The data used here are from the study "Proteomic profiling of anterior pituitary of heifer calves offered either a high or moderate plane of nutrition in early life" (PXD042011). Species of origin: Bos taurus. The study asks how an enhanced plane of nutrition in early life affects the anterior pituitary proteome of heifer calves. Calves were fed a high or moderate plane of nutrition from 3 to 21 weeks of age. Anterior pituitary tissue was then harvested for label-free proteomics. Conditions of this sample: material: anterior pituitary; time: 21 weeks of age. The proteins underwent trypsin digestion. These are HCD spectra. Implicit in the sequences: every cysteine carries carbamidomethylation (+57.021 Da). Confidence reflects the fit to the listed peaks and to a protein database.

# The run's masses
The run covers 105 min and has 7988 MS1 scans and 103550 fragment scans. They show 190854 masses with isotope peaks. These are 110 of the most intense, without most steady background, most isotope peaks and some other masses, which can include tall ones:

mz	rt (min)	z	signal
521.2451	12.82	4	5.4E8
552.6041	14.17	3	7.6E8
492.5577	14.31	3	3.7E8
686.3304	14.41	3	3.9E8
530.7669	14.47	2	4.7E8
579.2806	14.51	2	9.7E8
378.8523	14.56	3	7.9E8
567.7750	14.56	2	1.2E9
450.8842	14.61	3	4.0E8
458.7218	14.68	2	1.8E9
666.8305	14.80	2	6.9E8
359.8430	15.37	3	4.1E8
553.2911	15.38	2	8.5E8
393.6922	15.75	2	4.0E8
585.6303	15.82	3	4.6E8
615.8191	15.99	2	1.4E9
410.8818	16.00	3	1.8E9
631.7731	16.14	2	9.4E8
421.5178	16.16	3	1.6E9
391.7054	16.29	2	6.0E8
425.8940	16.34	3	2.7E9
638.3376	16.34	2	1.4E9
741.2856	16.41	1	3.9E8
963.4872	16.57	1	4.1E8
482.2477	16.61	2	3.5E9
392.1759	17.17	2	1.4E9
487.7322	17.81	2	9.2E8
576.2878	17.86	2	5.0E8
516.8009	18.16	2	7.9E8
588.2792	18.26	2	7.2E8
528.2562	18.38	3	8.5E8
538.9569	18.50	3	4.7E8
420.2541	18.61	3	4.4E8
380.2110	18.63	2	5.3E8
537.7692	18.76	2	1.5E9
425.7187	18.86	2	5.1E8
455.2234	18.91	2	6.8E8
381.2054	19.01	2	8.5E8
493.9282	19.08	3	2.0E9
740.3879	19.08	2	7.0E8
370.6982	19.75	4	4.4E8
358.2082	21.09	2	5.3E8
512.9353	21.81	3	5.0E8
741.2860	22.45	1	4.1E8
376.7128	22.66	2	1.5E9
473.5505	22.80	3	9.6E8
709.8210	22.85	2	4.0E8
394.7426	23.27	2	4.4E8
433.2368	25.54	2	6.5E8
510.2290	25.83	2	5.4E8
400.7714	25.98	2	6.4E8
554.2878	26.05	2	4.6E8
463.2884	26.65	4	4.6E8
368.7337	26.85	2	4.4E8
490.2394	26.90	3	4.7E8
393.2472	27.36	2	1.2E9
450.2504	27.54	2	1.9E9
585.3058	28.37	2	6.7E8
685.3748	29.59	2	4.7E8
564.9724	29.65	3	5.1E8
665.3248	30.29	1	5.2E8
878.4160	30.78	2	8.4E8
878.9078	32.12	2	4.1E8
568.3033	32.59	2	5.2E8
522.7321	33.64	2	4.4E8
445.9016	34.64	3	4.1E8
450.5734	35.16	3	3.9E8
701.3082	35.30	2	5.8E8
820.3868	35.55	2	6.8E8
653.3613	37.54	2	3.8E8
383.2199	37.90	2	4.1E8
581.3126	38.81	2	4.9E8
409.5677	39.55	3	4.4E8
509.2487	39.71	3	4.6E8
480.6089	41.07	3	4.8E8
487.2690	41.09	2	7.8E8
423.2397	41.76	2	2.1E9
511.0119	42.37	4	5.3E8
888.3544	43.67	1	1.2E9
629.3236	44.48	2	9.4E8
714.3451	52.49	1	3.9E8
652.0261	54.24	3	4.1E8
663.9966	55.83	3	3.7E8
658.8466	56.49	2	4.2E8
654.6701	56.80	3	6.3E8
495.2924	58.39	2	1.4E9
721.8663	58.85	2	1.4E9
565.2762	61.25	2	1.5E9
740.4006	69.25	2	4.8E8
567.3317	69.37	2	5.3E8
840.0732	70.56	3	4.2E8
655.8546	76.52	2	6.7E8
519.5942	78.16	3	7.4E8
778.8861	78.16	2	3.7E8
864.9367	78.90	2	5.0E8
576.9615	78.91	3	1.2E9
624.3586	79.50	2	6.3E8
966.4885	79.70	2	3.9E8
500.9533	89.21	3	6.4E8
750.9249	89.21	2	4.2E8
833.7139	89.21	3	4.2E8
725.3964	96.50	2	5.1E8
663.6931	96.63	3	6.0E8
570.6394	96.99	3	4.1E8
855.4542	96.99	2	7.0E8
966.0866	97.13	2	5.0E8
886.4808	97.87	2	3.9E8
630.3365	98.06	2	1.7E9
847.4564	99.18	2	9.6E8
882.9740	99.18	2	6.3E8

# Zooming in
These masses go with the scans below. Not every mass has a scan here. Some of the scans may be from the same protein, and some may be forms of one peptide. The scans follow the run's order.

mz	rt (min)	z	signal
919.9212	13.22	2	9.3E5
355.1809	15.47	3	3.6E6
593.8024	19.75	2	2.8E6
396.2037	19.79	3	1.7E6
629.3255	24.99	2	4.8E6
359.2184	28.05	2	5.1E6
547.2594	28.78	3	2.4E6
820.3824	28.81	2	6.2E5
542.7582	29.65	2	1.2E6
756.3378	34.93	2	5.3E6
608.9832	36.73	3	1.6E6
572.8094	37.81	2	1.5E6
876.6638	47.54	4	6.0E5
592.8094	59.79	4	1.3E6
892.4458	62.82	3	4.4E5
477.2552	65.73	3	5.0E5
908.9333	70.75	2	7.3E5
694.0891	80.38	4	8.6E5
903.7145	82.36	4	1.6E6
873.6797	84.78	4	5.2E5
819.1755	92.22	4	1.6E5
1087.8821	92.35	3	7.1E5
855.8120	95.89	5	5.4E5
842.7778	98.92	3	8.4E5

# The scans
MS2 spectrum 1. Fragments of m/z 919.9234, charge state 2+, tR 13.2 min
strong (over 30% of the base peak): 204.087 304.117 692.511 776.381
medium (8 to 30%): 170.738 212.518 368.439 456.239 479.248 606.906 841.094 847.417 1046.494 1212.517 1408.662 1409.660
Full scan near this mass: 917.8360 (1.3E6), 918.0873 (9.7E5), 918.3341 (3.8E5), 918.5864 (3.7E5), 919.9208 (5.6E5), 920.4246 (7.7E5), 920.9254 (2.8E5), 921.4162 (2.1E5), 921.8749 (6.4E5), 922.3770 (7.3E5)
Candidates, best first:
1. SSQGASSSTQAAPAESSASK | 0.90
Ion assignments:
ion	m/z
y_5	479.25
y_8	776.38
y_9	847.42
y_15	1408.66
internal ESS	304.12
y_15 13C	1409.66

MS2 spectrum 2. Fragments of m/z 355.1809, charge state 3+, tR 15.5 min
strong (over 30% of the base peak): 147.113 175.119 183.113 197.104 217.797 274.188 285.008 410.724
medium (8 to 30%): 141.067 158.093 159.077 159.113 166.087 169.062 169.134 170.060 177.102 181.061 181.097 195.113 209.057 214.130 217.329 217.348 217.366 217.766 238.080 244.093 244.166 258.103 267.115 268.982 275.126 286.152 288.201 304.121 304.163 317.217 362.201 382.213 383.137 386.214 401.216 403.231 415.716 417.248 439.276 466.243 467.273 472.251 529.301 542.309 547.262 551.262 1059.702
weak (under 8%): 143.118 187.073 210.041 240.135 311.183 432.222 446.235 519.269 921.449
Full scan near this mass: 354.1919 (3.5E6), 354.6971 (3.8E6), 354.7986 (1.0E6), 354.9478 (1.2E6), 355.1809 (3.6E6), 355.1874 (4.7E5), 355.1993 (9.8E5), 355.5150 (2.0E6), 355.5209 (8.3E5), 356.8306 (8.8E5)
Candidates, best first:
1. DQGGFREVR | 0.98
Ion assignments:
ion	m/z
y_1	175.12
y_2	274.19
y_3	403.23
y_6 2+	382.21
y_7 2+	410.72
b_2	244.09
y_1-NH3	158.09
y_4-NH3	542.31
y_8-NH3 2+	466.24

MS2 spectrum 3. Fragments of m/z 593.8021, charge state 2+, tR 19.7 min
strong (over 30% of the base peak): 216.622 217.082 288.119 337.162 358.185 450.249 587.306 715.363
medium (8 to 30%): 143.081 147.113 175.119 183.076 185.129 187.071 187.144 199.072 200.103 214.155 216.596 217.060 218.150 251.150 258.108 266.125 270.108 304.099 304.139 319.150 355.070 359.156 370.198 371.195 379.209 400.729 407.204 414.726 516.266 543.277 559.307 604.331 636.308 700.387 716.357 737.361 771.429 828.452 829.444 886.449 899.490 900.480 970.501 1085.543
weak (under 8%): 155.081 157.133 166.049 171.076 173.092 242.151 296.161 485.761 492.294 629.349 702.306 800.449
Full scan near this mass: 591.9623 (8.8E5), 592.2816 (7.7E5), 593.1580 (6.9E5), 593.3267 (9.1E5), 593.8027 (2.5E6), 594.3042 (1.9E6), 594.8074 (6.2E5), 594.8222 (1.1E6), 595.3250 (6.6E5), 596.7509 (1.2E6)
Candidates, best first:
1. DAATLEPPSSAK | 0.95
Ion assignments:
ion	m/z
y_1	147.11
y_2	218.15
y_7	715.36
y_7 2+	358.19
y_8	828.45
y_8 2+	414.73
b_2	187.07
b_3	258.11
b_4	359.16

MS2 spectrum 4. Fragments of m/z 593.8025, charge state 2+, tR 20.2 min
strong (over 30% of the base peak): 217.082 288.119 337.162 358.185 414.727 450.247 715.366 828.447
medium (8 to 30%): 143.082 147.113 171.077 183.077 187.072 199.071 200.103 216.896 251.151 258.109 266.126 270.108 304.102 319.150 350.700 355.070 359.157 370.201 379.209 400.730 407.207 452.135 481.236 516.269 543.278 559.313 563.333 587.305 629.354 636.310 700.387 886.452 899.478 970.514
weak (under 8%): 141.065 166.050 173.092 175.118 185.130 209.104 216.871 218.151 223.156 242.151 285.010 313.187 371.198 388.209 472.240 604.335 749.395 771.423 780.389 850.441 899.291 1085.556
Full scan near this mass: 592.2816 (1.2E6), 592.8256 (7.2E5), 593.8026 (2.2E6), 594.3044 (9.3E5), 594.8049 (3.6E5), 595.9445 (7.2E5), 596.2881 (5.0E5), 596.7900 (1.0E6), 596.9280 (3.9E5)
The same precursor as scan 3. Shared peaks include scan 3's b_3, b_4, y_1, y_2, y_7, y_7 2+, y_8 and y_8 2+.
Candidates, best first:
1. DAATLEPPSSAK | 0.95
Ion assignments:
ion	m/z
y_1	147.11
y_2	218.15
y_7	715.37
y_7 2+	358.19
y_8	828.45
y_8 2+	414.73
b_2	187.07
b_3	258.11
b_4	359.16
b_5	472.24

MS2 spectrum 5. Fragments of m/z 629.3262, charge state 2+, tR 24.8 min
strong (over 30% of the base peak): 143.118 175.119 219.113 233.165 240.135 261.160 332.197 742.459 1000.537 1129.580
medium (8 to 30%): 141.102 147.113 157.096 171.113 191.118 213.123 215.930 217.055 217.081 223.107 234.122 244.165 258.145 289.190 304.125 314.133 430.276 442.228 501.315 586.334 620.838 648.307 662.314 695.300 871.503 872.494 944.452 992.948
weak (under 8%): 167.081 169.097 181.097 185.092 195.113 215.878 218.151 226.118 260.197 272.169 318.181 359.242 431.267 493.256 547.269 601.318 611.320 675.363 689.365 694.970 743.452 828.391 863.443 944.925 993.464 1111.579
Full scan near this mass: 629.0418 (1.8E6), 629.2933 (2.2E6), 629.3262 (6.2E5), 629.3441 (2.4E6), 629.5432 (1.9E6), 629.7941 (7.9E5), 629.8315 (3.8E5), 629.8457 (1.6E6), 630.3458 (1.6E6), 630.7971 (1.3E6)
Candidates, best first:
1. QEQALQELGNK | 0.98
Ion assignments:
ion	m/z
y_1	147.11
y_2	261.16
y_3	318.18
y_4	431.27
y_8	872.49
y_9	1000.54
y_10	1129.58
y_10-H2O	1111.58

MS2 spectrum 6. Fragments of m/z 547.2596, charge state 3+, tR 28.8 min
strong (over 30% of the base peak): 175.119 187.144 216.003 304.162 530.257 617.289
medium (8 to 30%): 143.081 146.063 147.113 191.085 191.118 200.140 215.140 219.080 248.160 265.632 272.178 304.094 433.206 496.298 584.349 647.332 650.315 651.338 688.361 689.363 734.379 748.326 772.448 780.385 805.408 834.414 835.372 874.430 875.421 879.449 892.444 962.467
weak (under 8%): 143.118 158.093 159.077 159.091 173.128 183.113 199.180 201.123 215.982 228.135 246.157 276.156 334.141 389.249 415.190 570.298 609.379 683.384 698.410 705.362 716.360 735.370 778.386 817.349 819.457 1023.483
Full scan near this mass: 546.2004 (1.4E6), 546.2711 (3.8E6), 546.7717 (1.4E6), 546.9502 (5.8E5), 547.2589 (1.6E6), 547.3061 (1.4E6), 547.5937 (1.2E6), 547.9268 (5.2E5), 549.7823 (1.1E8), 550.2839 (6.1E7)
Candidates, best first:
1. KFLEESASMSPEER | 0.99
Ion assignments:
ion	m/z
y_1	175.12
y_2	304.16
y_3	433.21
y_4	530.26
y_4 2+	265.63
y_5	617.29
y_6	748.33
y_7	835.37
b_3	389.25
b_5	647.33
b_6	734.38
b_7	805.41
b_8	892.44
b_9	1023.48
y_1-NH3	158.09
y_3-H2O	415.19
y_7-H2O	817.35
b_6-H2O	716.36
b_8-H2O	874.43
b_8-NH3	875.42
internal SA	159.08
internal SM-CO	191.09
internal SM	219.08

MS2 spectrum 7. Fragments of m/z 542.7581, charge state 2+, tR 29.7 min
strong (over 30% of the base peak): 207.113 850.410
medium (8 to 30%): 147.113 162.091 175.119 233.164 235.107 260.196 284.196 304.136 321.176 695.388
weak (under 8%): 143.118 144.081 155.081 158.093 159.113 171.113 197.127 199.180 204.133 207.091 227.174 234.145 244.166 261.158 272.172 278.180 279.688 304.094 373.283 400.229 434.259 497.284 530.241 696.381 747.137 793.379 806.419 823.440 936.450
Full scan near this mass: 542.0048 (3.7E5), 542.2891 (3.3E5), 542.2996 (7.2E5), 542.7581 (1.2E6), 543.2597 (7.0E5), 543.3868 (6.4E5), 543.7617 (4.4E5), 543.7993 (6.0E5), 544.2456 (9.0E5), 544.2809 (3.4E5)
Candidates, best first:
1. SFGGGMNLSSK | 0.99
Ion assignments:
ion	m/z
y_1	147.11
y_2	234.15
y_3	321.18
y_4	434.26
y_8	793.38
y_9	850.41
b_2	235.11
a_2	207.11

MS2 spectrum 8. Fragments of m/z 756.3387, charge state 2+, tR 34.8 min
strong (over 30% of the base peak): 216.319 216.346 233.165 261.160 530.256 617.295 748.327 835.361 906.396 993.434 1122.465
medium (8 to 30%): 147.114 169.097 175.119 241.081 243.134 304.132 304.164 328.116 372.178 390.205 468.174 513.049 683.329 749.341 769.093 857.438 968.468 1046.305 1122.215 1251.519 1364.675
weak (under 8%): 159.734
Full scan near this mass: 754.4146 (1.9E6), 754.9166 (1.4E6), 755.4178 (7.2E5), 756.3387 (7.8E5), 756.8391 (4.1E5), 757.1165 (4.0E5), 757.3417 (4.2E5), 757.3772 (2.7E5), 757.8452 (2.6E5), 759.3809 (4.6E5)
Against scan 6, the neutral mass is about 128.09 Da lighter. The peaks in common include scan 6's y_1, y_2, y_4, y_5, y_6 and y_7. Shifted by that mass: that scan's b_3 to 261.16 (b_2 here).
Candidates, best first:
1. FLEESASMSPEER | 0.99
Ion assignments:
ion	m/z
y_1	175.12
y_2	304.16
y_4	530.26
y_5	617.30
y_6	748.33
y_7	835.36
y_8	906.40
y_9	993.43
y_10	1122.47
y_11	1251.52
b_2	261.16
b_3	390.21
a_2	233.17
internal LE	243.13
internal LEE	372.18

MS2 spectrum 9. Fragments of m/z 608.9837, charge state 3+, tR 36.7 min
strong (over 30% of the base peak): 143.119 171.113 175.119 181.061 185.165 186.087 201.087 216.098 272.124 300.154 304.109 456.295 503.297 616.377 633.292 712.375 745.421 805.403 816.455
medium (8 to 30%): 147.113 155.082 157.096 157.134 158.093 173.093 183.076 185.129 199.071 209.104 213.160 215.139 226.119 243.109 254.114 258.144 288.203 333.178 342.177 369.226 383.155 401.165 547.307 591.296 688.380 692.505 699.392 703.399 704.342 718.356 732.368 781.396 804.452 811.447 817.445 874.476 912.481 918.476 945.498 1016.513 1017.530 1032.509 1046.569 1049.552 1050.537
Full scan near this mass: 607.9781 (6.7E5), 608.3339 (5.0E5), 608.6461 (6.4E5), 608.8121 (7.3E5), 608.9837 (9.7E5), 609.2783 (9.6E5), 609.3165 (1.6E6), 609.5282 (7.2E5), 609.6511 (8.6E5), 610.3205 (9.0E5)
Candidates, best first:
1. SQFSVAGVHTVPGSPQAR | 0.90
Ion assignments:
ion	m/z
y_1	175.12
y_7	712.38
y_8	811.45
y_9	912.48
y_10	1049.55
y_14 2+	688.38
b_2	216.10
y_1-NH3	158.09
b_2-NH3	199.07
b_16-H2O 2+	781.40
internal SVA	258.14

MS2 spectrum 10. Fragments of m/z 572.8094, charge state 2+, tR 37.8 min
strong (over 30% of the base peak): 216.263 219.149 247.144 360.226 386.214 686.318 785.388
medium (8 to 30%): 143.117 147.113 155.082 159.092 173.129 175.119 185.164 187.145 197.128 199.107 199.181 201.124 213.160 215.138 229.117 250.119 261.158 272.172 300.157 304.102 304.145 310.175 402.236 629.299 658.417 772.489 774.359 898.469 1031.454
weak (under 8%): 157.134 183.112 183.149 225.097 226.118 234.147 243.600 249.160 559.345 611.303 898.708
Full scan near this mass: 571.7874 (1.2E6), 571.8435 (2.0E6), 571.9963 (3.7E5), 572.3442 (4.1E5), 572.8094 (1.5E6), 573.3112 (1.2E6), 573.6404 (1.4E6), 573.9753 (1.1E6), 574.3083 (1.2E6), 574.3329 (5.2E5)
Candidates, best first:
1. VFIVGGADPNR | 0.99
Ion assignments:
ion	m/z
y_1	175.12
y_3	386.21
y_6	629.30
y_7	686.32
y_8	785.39
y_9	898.47
b_2	247.14
b_3	360.23
a_2	219.15
internal IV-CO	185.16
internal IV	213.16
internal FI	261.16

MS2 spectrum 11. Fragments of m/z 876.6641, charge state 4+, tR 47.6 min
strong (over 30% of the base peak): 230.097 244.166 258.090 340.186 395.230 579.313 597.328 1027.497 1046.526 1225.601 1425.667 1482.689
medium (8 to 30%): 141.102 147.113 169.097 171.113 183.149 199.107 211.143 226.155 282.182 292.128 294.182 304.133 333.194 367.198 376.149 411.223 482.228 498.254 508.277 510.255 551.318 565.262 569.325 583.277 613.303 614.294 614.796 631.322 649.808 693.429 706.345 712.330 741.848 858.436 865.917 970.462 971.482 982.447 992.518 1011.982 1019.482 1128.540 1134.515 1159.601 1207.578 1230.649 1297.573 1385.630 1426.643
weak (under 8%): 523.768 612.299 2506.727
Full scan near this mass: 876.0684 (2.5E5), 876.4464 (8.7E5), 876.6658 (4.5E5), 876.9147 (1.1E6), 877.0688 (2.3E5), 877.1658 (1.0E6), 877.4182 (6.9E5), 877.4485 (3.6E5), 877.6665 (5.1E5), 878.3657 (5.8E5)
Candidates, best first:
1. APLESVPTGRPYSPYDYQPCPTGPNQSYHPK | 0.99
Ion assignments:
ion	m/z
y_1	147.11
y_2	244.17
y_5	631.32
y_8	970.46
y_9	1027.50
y_10	1128.54
y_11	1225.60
y_11 2+	613.30
y_12	1385.63
y_13	1482.69
y_13 2+	741.85
b_2	169.10
b_3	282.18
b_4	411.22
b_5	498.25
b_6	597.33
b_16 2+	865.92
y_2-H2O	226.16
y_5-NH3	614.29
y_11-H2O	1207.58
b_6-H2O	579.31
a_2	141.10
internal PLE	340.19
internal PYD	376.15

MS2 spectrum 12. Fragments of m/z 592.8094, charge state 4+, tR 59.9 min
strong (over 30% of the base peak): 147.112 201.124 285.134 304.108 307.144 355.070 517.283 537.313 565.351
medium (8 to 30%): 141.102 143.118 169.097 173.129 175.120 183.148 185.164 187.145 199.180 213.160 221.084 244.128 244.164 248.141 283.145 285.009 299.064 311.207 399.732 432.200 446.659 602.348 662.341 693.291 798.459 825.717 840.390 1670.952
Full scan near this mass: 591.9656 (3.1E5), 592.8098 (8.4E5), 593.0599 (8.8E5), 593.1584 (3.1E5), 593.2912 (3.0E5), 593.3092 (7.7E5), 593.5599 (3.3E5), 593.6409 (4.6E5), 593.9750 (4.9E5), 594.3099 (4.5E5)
Candidates, best first:
1. FHFGESLSTHKGEIPALPLCK | 0.90
Ion assignments:
ion	m/z
y_1	147.11
y_2	307.14
y_4	517.28
y_7	798.46
y_7 2+	399.73
b_2	285.13
b_3	432.20

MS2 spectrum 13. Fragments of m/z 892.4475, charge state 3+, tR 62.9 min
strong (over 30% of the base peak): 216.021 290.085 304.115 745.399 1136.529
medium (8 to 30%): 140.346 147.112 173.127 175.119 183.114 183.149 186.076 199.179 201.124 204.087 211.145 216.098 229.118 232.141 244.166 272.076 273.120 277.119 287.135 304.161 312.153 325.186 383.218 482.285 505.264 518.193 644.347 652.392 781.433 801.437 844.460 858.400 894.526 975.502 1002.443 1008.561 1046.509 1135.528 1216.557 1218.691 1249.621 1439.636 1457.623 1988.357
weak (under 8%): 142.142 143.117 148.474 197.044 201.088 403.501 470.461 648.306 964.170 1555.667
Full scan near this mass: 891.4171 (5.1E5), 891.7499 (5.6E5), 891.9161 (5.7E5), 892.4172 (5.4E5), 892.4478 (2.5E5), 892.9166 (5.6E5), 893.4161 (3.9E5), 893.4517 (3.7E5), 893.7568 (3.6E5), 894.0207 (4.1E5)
Candidates, best first:
1. EVTSDPSRTPEEEPLNLEGLVAHR | 0.90
Ion assignments:
ion	m/z
y_1	175.12
y_3	383.22
y_4	482.29
y_6	652.39
y_7	781.43
y_8	894.53
y_9	1008.56
y_11	1218.69
b_2	229.12
b_13	1457.62
b_3-H2O	312.15
b_13-H2O	1439.64
a_2	201.12
internal TSD	304.12
internal PLN	325.19

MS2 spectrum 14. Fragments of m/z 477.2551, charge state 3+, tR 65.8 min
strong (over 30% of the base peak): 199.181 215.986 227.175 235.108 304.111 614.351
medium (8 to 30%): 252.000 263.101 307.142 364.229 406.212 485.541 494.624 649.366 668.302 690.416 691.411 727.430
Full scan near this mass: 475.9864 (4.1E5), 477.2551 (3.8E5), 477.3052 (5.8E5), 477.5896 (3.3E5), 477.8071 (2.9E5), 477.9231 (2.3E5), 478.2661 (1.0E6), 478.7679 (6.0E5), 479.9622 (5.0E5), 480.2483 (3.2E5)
Candidates, best first:
1. ILHGDLIDFVCK | 0.99
Ion assignments:
ion	m/z
y_2	307.14
y_3	406.21
y_5	668.30
b_2	227.18
b_3	364.23
b_6	649.37
a_2	199.18

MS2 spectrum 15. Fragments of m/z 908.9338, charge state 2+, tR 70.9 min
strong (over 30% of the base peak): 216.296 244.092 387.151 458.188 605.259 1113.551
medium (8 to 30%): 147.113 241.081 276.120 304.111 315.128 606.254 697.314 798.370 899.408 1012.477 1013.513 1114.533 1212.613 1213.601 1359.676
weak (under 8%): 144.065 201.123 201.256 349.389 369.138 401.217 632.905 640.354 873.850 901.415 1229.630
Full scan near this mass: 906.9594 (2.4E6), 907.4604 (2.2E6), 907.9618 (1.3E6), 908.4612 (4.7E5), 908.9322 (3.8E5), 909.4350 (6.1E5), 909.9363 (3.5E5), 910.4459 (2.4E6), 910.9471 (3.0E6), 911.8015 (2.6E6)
Candidates, best first:
1. [+42.0106]-TDQAFVTLTTNDSYAK | 0.99
Ion assignments:
ion	m/z
y_1	147.11
y_6	697.31
y_7	798.37
y_8	899.41
y_10	1113.55
y_11	1212.61
y_12	1359.68
b_1	144.07
b_3	387.15
b_4	458.19
b_5	605.26
y_2-NH3	201.12
b_2-H2O	241.08
b_3-H2O	369.14
internal DQ	244.09
internal DQA	315.13

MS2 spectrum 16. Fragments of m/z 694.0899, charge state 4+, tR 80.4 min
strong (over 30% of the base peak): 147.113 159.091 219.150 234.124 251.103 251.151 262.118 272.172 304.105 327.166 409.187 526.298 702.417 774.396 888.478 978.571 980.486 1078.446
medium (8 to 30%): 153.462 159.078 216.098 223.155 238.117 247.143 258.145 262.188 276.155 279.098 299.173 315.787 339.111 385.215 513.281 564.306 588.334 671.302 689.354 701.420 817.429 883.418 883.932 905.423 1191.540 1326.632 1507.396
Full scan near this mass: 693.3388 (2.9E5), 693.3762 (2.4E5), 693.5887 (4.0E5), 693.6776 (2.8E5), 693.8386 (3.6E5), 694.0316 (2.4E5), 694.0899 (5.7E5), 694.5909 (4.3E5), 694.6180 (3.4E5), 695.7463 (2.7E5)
Candidates, best first:
1. HLYVFGGMTPTGALNTMYQYHIEK picked at isotope +2 | 0.99
Ion assignments:
ion	m/z
y_1	147.11
y_2	276.16
y_4	526.30
y_5	689.35
y_6	817.43
y_7	980.49
y_10	1326.63
y_15 2+	883.42
b_2	251.15
b_4	513.28
b_7	774.40
b_8	905.42
y_2-H2O	258.15
a_2	223.16
internal FGG	262.12
internal ALN	299.17
internal PTGA	327.17

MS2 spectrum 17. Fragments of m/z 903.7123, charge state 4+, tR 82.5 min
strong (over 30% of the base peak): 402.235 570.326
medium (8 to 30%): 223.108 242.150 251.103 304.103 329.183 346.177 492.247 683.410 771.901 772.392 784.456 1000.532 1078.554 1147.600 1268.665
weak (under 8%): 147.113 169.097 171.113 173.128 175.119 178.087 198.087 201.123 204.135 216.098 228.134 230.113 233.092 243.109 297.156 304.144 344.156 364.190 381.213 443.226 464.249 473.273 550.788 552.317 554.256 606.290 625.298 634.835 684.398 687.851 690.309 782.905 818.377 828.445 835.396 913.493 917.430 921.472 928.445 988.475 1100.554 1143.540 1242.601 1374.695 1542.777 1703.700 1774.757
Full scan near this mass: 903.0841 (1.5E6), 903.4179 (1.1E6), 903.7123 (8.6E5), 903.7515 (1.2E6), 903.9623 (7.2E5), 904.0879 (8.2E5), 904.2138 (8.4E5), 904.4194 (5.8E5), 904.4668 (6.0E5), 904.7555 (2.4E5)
Candidates, best first:
1. SYVHVENVSGAVSQLSLGEIPAPAQPFVSSEERK | 0.90
Ion assignments:
ion	m/z
y_1	147.11
y_9	1078.55
y_12	1374.70
y_12 2+	687.85
y_14	1542.78
y_14 2+	771.90
y_15 2+	828.45
y_17 2+	921.47
b_2	251.10
b_8	928.45
b_11	1143.54
b_12	1242.60
b_2-H2O	233.09
a_2	223.11
internal SGA-H2O	198.09
internal SGA	216.10
internal GAV	228.13
internal PAQ	297.16
internal SQL	329.18

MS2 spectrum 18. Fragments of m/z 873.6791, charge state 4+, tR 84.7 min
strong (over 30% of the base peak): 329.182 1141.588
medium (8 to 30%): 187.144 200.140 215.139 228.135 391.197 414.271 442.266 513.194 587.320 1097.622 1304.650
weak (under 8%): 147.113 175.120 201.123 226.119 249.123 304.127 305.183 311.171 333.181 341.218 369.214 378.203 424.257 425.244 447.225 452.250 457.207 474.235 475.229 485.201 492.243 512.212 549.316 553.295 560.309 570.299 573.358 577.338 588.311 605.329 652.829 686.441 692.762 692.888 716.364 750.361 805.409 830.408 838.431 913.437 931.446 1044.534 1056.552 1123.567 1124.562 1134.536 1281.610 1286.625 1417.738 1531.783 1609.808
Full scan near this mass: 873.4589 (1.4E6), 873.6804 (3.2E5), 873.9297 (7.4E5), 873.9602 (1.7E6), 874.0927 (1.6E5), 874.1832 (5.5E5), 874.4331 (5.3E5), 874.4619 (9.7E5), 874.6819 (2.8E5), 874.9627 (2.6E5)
Candidates, best first: unassigned
Some peaks fit a peptide that may have been co-isolated: TINLYPLTNYTFGTK (2+), giving y_1 147.11, b_2 215.14, y_3 305.18, b_3 329.18, b_4 442.27, y_4 452.25, y_5 553.30, b_5 605.33, y_6 716.36, y_7 830.41, y_8 931.45, y_9 1044.53, y_10 1141.59, y_11 1304.65, y_12 1417.74, y_13 1531.78

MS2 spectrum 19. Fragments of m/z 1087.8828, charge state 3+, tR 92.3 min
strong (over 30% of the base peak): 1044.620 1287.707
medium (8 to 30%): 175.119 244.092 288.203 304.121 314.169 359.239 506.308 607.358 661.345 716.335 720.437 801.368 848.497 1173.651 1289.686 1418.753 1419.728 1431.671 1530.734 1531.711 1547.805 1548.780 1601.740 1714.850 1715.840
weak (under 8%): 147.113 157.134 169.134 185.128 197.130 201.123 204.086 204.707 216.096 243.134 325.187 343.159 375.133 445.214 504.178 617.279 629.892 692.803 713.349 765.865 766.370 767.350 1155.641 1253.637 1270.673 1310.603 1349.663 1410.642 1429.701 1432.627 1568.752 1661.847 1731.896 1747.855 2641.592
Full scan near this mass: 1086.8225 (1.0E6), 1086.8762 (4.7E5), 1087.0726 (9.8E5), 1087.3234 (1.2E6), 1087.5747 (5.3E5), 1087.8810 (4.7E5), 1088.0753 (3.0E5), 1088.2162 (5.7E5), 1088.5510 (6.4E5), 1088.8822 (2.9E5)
Candidates, best first:
1. LSQTSNVDKEEEAVAIEMNEPVQLTFALR | 0.99
Ion assignments:
ion	m/z
y_1	175.12
y_2	288.20
y_3	359.24
y_4	506.31
y_5	607.36
y_6	720.44
y_7	848.50
y_9	1044.62
y_10	1173.65
y_11	1287.71
y_12	1418.75
y_13	1547.81
y_15	1731.90
b_2	201.12
b_13	1431.67
b_13 2+	716.34
b_14	1530.73
b_14 2+	765.87
b_16	1714.85
y_10-H2O	1155.64
y_11-NH3	1270.67
b_7-NH3	713.35
internal AI-CO	157.13
internal PV-CO	169.13
internal AI	185.13
internal PV	197.13
internal SQ	216.10
internal IE	243.13
internal NE	244.09
internal AIE	314.17
internal PVQ	325.19
internal EMN	375.13
internal AIEM	445.21
internal EMNE	504.18
b_14 2+ 13C	766.37
b_16 13C	1715.84

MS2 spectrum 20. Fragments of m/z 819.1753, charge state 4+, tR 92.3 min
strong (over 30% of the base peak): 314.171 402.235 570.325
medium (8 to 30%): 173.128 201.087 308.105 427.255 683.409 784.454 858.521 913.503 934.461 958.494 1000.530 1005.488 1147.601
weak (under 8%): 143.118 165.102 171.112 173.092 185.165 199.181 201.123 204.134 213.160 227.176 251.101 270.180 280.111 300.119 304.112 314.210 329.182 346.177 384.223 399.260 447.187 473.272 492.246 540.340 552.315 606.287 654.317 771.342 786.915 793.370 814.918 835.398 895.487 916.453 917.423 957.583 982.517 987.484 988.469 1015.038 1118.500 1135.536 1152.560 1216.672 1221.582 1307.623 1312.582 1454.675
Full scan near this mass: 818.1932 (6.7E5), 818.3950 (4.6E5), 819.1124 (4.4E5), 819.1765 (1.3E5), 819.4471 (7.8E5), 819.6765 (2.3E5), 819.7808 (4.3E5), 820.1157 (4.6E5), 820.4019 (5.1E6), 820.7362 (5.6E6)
Candidates, best first:
1. SQLQLLALDGHLYAVGGECLLSVERYDPR picked at isotope +1 | 0.30
Ion assignments:
ion	m/z
y_6	835.40
b_3	329.18
b_5	570.33
b_6	683.41
b_5-H2O	552.32
internal LLS	314.21

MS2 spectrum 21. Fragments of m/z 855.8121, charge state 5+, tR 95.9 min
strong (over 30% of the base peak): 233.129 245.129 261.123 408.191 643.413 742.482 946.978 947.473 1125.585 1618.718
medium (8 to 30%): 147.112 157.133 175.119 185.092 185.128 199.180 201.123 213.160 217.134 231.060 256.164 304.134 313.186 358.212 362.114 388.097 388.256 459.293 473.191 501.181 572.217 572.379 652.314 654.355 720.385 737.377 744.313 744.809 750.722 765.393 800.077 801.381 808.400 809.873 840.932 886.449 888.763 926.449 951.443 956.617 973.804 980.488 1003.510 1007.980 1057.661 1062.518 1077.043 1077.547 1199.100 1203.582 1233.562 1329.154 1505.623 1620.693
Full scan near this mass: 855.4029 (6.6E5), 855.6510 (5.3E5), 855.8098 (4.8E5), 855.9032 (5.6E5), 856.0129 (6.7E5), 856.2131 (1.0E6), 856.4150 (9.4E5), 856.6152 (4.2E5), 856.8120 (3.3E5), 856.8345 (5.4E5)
Candidates, best first:
1. NSCISGERGEEQSAIPYFPFIPDQPFRVEILCEHPR | 0.90
Ion assignments:
ion	m/z
y_1	175.12
y_13 2+	840.93
y_15 2+	946.98
y_16 2+	1003.51
y_17 2+	1077.04
y_18 2+	1125.59
y_18 3+	750.72
y_19 2+	1199.10
y_21 2+	1329.15
y_21 3+	886.45
y_26 3+	1062.52
b_3	362.11
b_14	1505.62
b_15	1618.72
b_15 2+	809.87
y_4-NH3 2+	261.12
b_14-H2O 2+	744.31
b_14-NH3 2+	744.81
internal PFI	358.21
internal PYF	408.19
internal PYFPF	652.31
internal PYFPFI	765.39
y_15 2+ 13C	947.47
y_17 2+ 13C	1077.55

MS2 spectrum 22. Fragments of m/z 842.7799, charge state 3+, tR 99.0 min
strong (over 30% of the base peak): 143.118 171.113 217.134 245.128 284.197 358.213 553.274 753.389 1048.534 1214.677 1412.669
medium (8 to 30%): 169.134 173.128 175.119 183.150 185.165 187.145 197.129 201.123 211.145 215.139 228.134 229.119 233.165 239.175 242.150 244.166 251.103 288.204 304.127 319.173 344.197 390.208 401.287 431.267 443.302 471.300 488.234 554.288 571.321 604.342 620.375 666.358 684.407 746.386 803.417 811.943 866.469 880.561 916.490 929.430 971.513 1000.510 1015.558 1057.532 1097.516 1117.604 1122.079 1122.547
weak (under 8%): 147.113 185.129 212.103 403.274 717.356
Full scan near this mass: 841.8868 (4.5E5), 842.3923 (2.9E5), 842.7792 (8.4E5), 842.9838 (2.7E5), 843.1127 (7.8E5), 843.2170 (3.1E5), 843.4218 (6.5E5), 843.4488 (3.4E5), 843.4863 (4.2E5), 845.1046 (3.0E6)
Candidates, best first:
1. GLLFPFVLNLPEEKPDRGEEGAV | 0.90
Ion assignments:
ion	m/z
y_7	717.36
y_9	929.43
y_10	1057.53
y_13	1412.67
y_19 2+	1048.53
y_20 2+	1122.08
b_2	171.11
b_3	284.20
b_4	431.27
y_3-H2O	228.13
a_2	143.12
a_4	403.27
internal PFV	344.20
internal LFP	358.21
internal LLFP	471.30
internal PFVLNL	684.41

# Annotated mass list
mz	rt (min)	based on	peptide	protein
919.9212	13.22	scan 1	SSQGASSSTQAAPAESSASK	ZMYND8
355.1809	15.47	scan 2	DQGGFREVR	FUBP1
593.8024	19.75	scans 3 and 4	DAATLEPPSSAK	REV3L
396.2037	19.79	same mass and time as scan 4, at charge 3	DAATLEPPSSAK	REV3L
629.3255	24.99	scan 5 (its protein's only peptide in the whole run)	QEQALQELGNK	RUFY2 (rests on one peptide)
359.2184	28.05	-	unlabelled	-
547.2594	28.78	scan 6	KFLEESASMSPEER	UCHL3
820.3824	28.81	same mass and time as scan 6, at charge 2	KFLEESASMSPEER	UCHL3
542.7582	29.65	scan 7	SFGGGMNLSSK	PMPCB
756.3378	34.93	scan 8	FLEESASMSPEER	UCHL3
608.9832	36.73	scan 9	SQFSVAGVHTVPGSPQAR	TNS1
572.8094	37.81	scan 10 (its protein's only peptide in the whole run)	VFIVGGADPNR	RABEPK (rests on one peptide)
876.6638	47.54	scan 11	APLESVPTGRPYSPYDYQPCPTGPNQSYHPK	TNS1
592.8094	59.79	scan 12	FHFGESLSTHKGEIPALPLCK	a variant or close relative of PMPCB
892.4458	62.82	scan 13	EVTSDPSRTPEEEPLNLEGLVAHR	TNS1
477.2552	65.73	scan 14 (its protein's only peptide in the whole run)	ILHGDLIDFVCK	F13B (rests on one peptide)
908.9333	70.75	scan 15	[+42.0106]-TDQAFVTLTTNDSYAK	GYG1
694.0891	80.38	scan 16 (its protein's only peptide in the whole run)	HLYVFGGMTPTGALNTMYQYHIEK picked at isotope +2	RABEPK (rests on one peptide)
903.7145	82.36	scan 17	SYVHVENVSGAVSQLSLGEIPAPAQPFVSSEERK	GYG1
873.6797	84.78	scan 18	unlabelled	-
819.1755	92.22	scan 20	SQLQLLALDGHLYAVGGECLLSVERYDPR picked at isotope +1 (only a guess)	KBTBD11, if the peptide is right
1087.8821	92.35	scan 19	LSQTSNVDKEEEAVAIEMNEPVQLTFALR	PCNA
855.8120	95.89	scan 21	NSCISGERGEEQSAIPYFPFIPDQPFRVEILCEHPR	LGALSL
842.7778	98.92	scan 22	GLLFPFVLNLPEEKPDRGEEGAV	KBTBD11

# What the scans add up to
- Scans 6 and 8: 2 peptides of Ubiquitin carboxyl-terminal hydrolase isozyme L3 (UCHL3, Q2TBG8). These scans cover residues 121-134 of its 230 residues.
- Scans 7 and 12: 2 peptides of Mitochondrial-processing peptidase subunit beta (PMPCB, Q3SZ71) or of its close relatives.
- Scans 9, 11 and 13: 3 peptides of Tensin-1 (TNS1, Q9GLM4). These scans cover residues 910-940, 980-1003 and 1312-1329 of its 1883 residues.
- Scans 10 and 16: 2 peptides of Rab9 effector protein with kelch motifs (RABEPK, Q5EA50). These scans cover residues 50-60 and 254-277 of its 372 residues.
- Scans 15 and 17: 2 peptides of glycogenin glucosyltransferase (GYG1, A0A3Q1M6X0). These scans cover residues 62-77 and 332-365 of its 393 residues.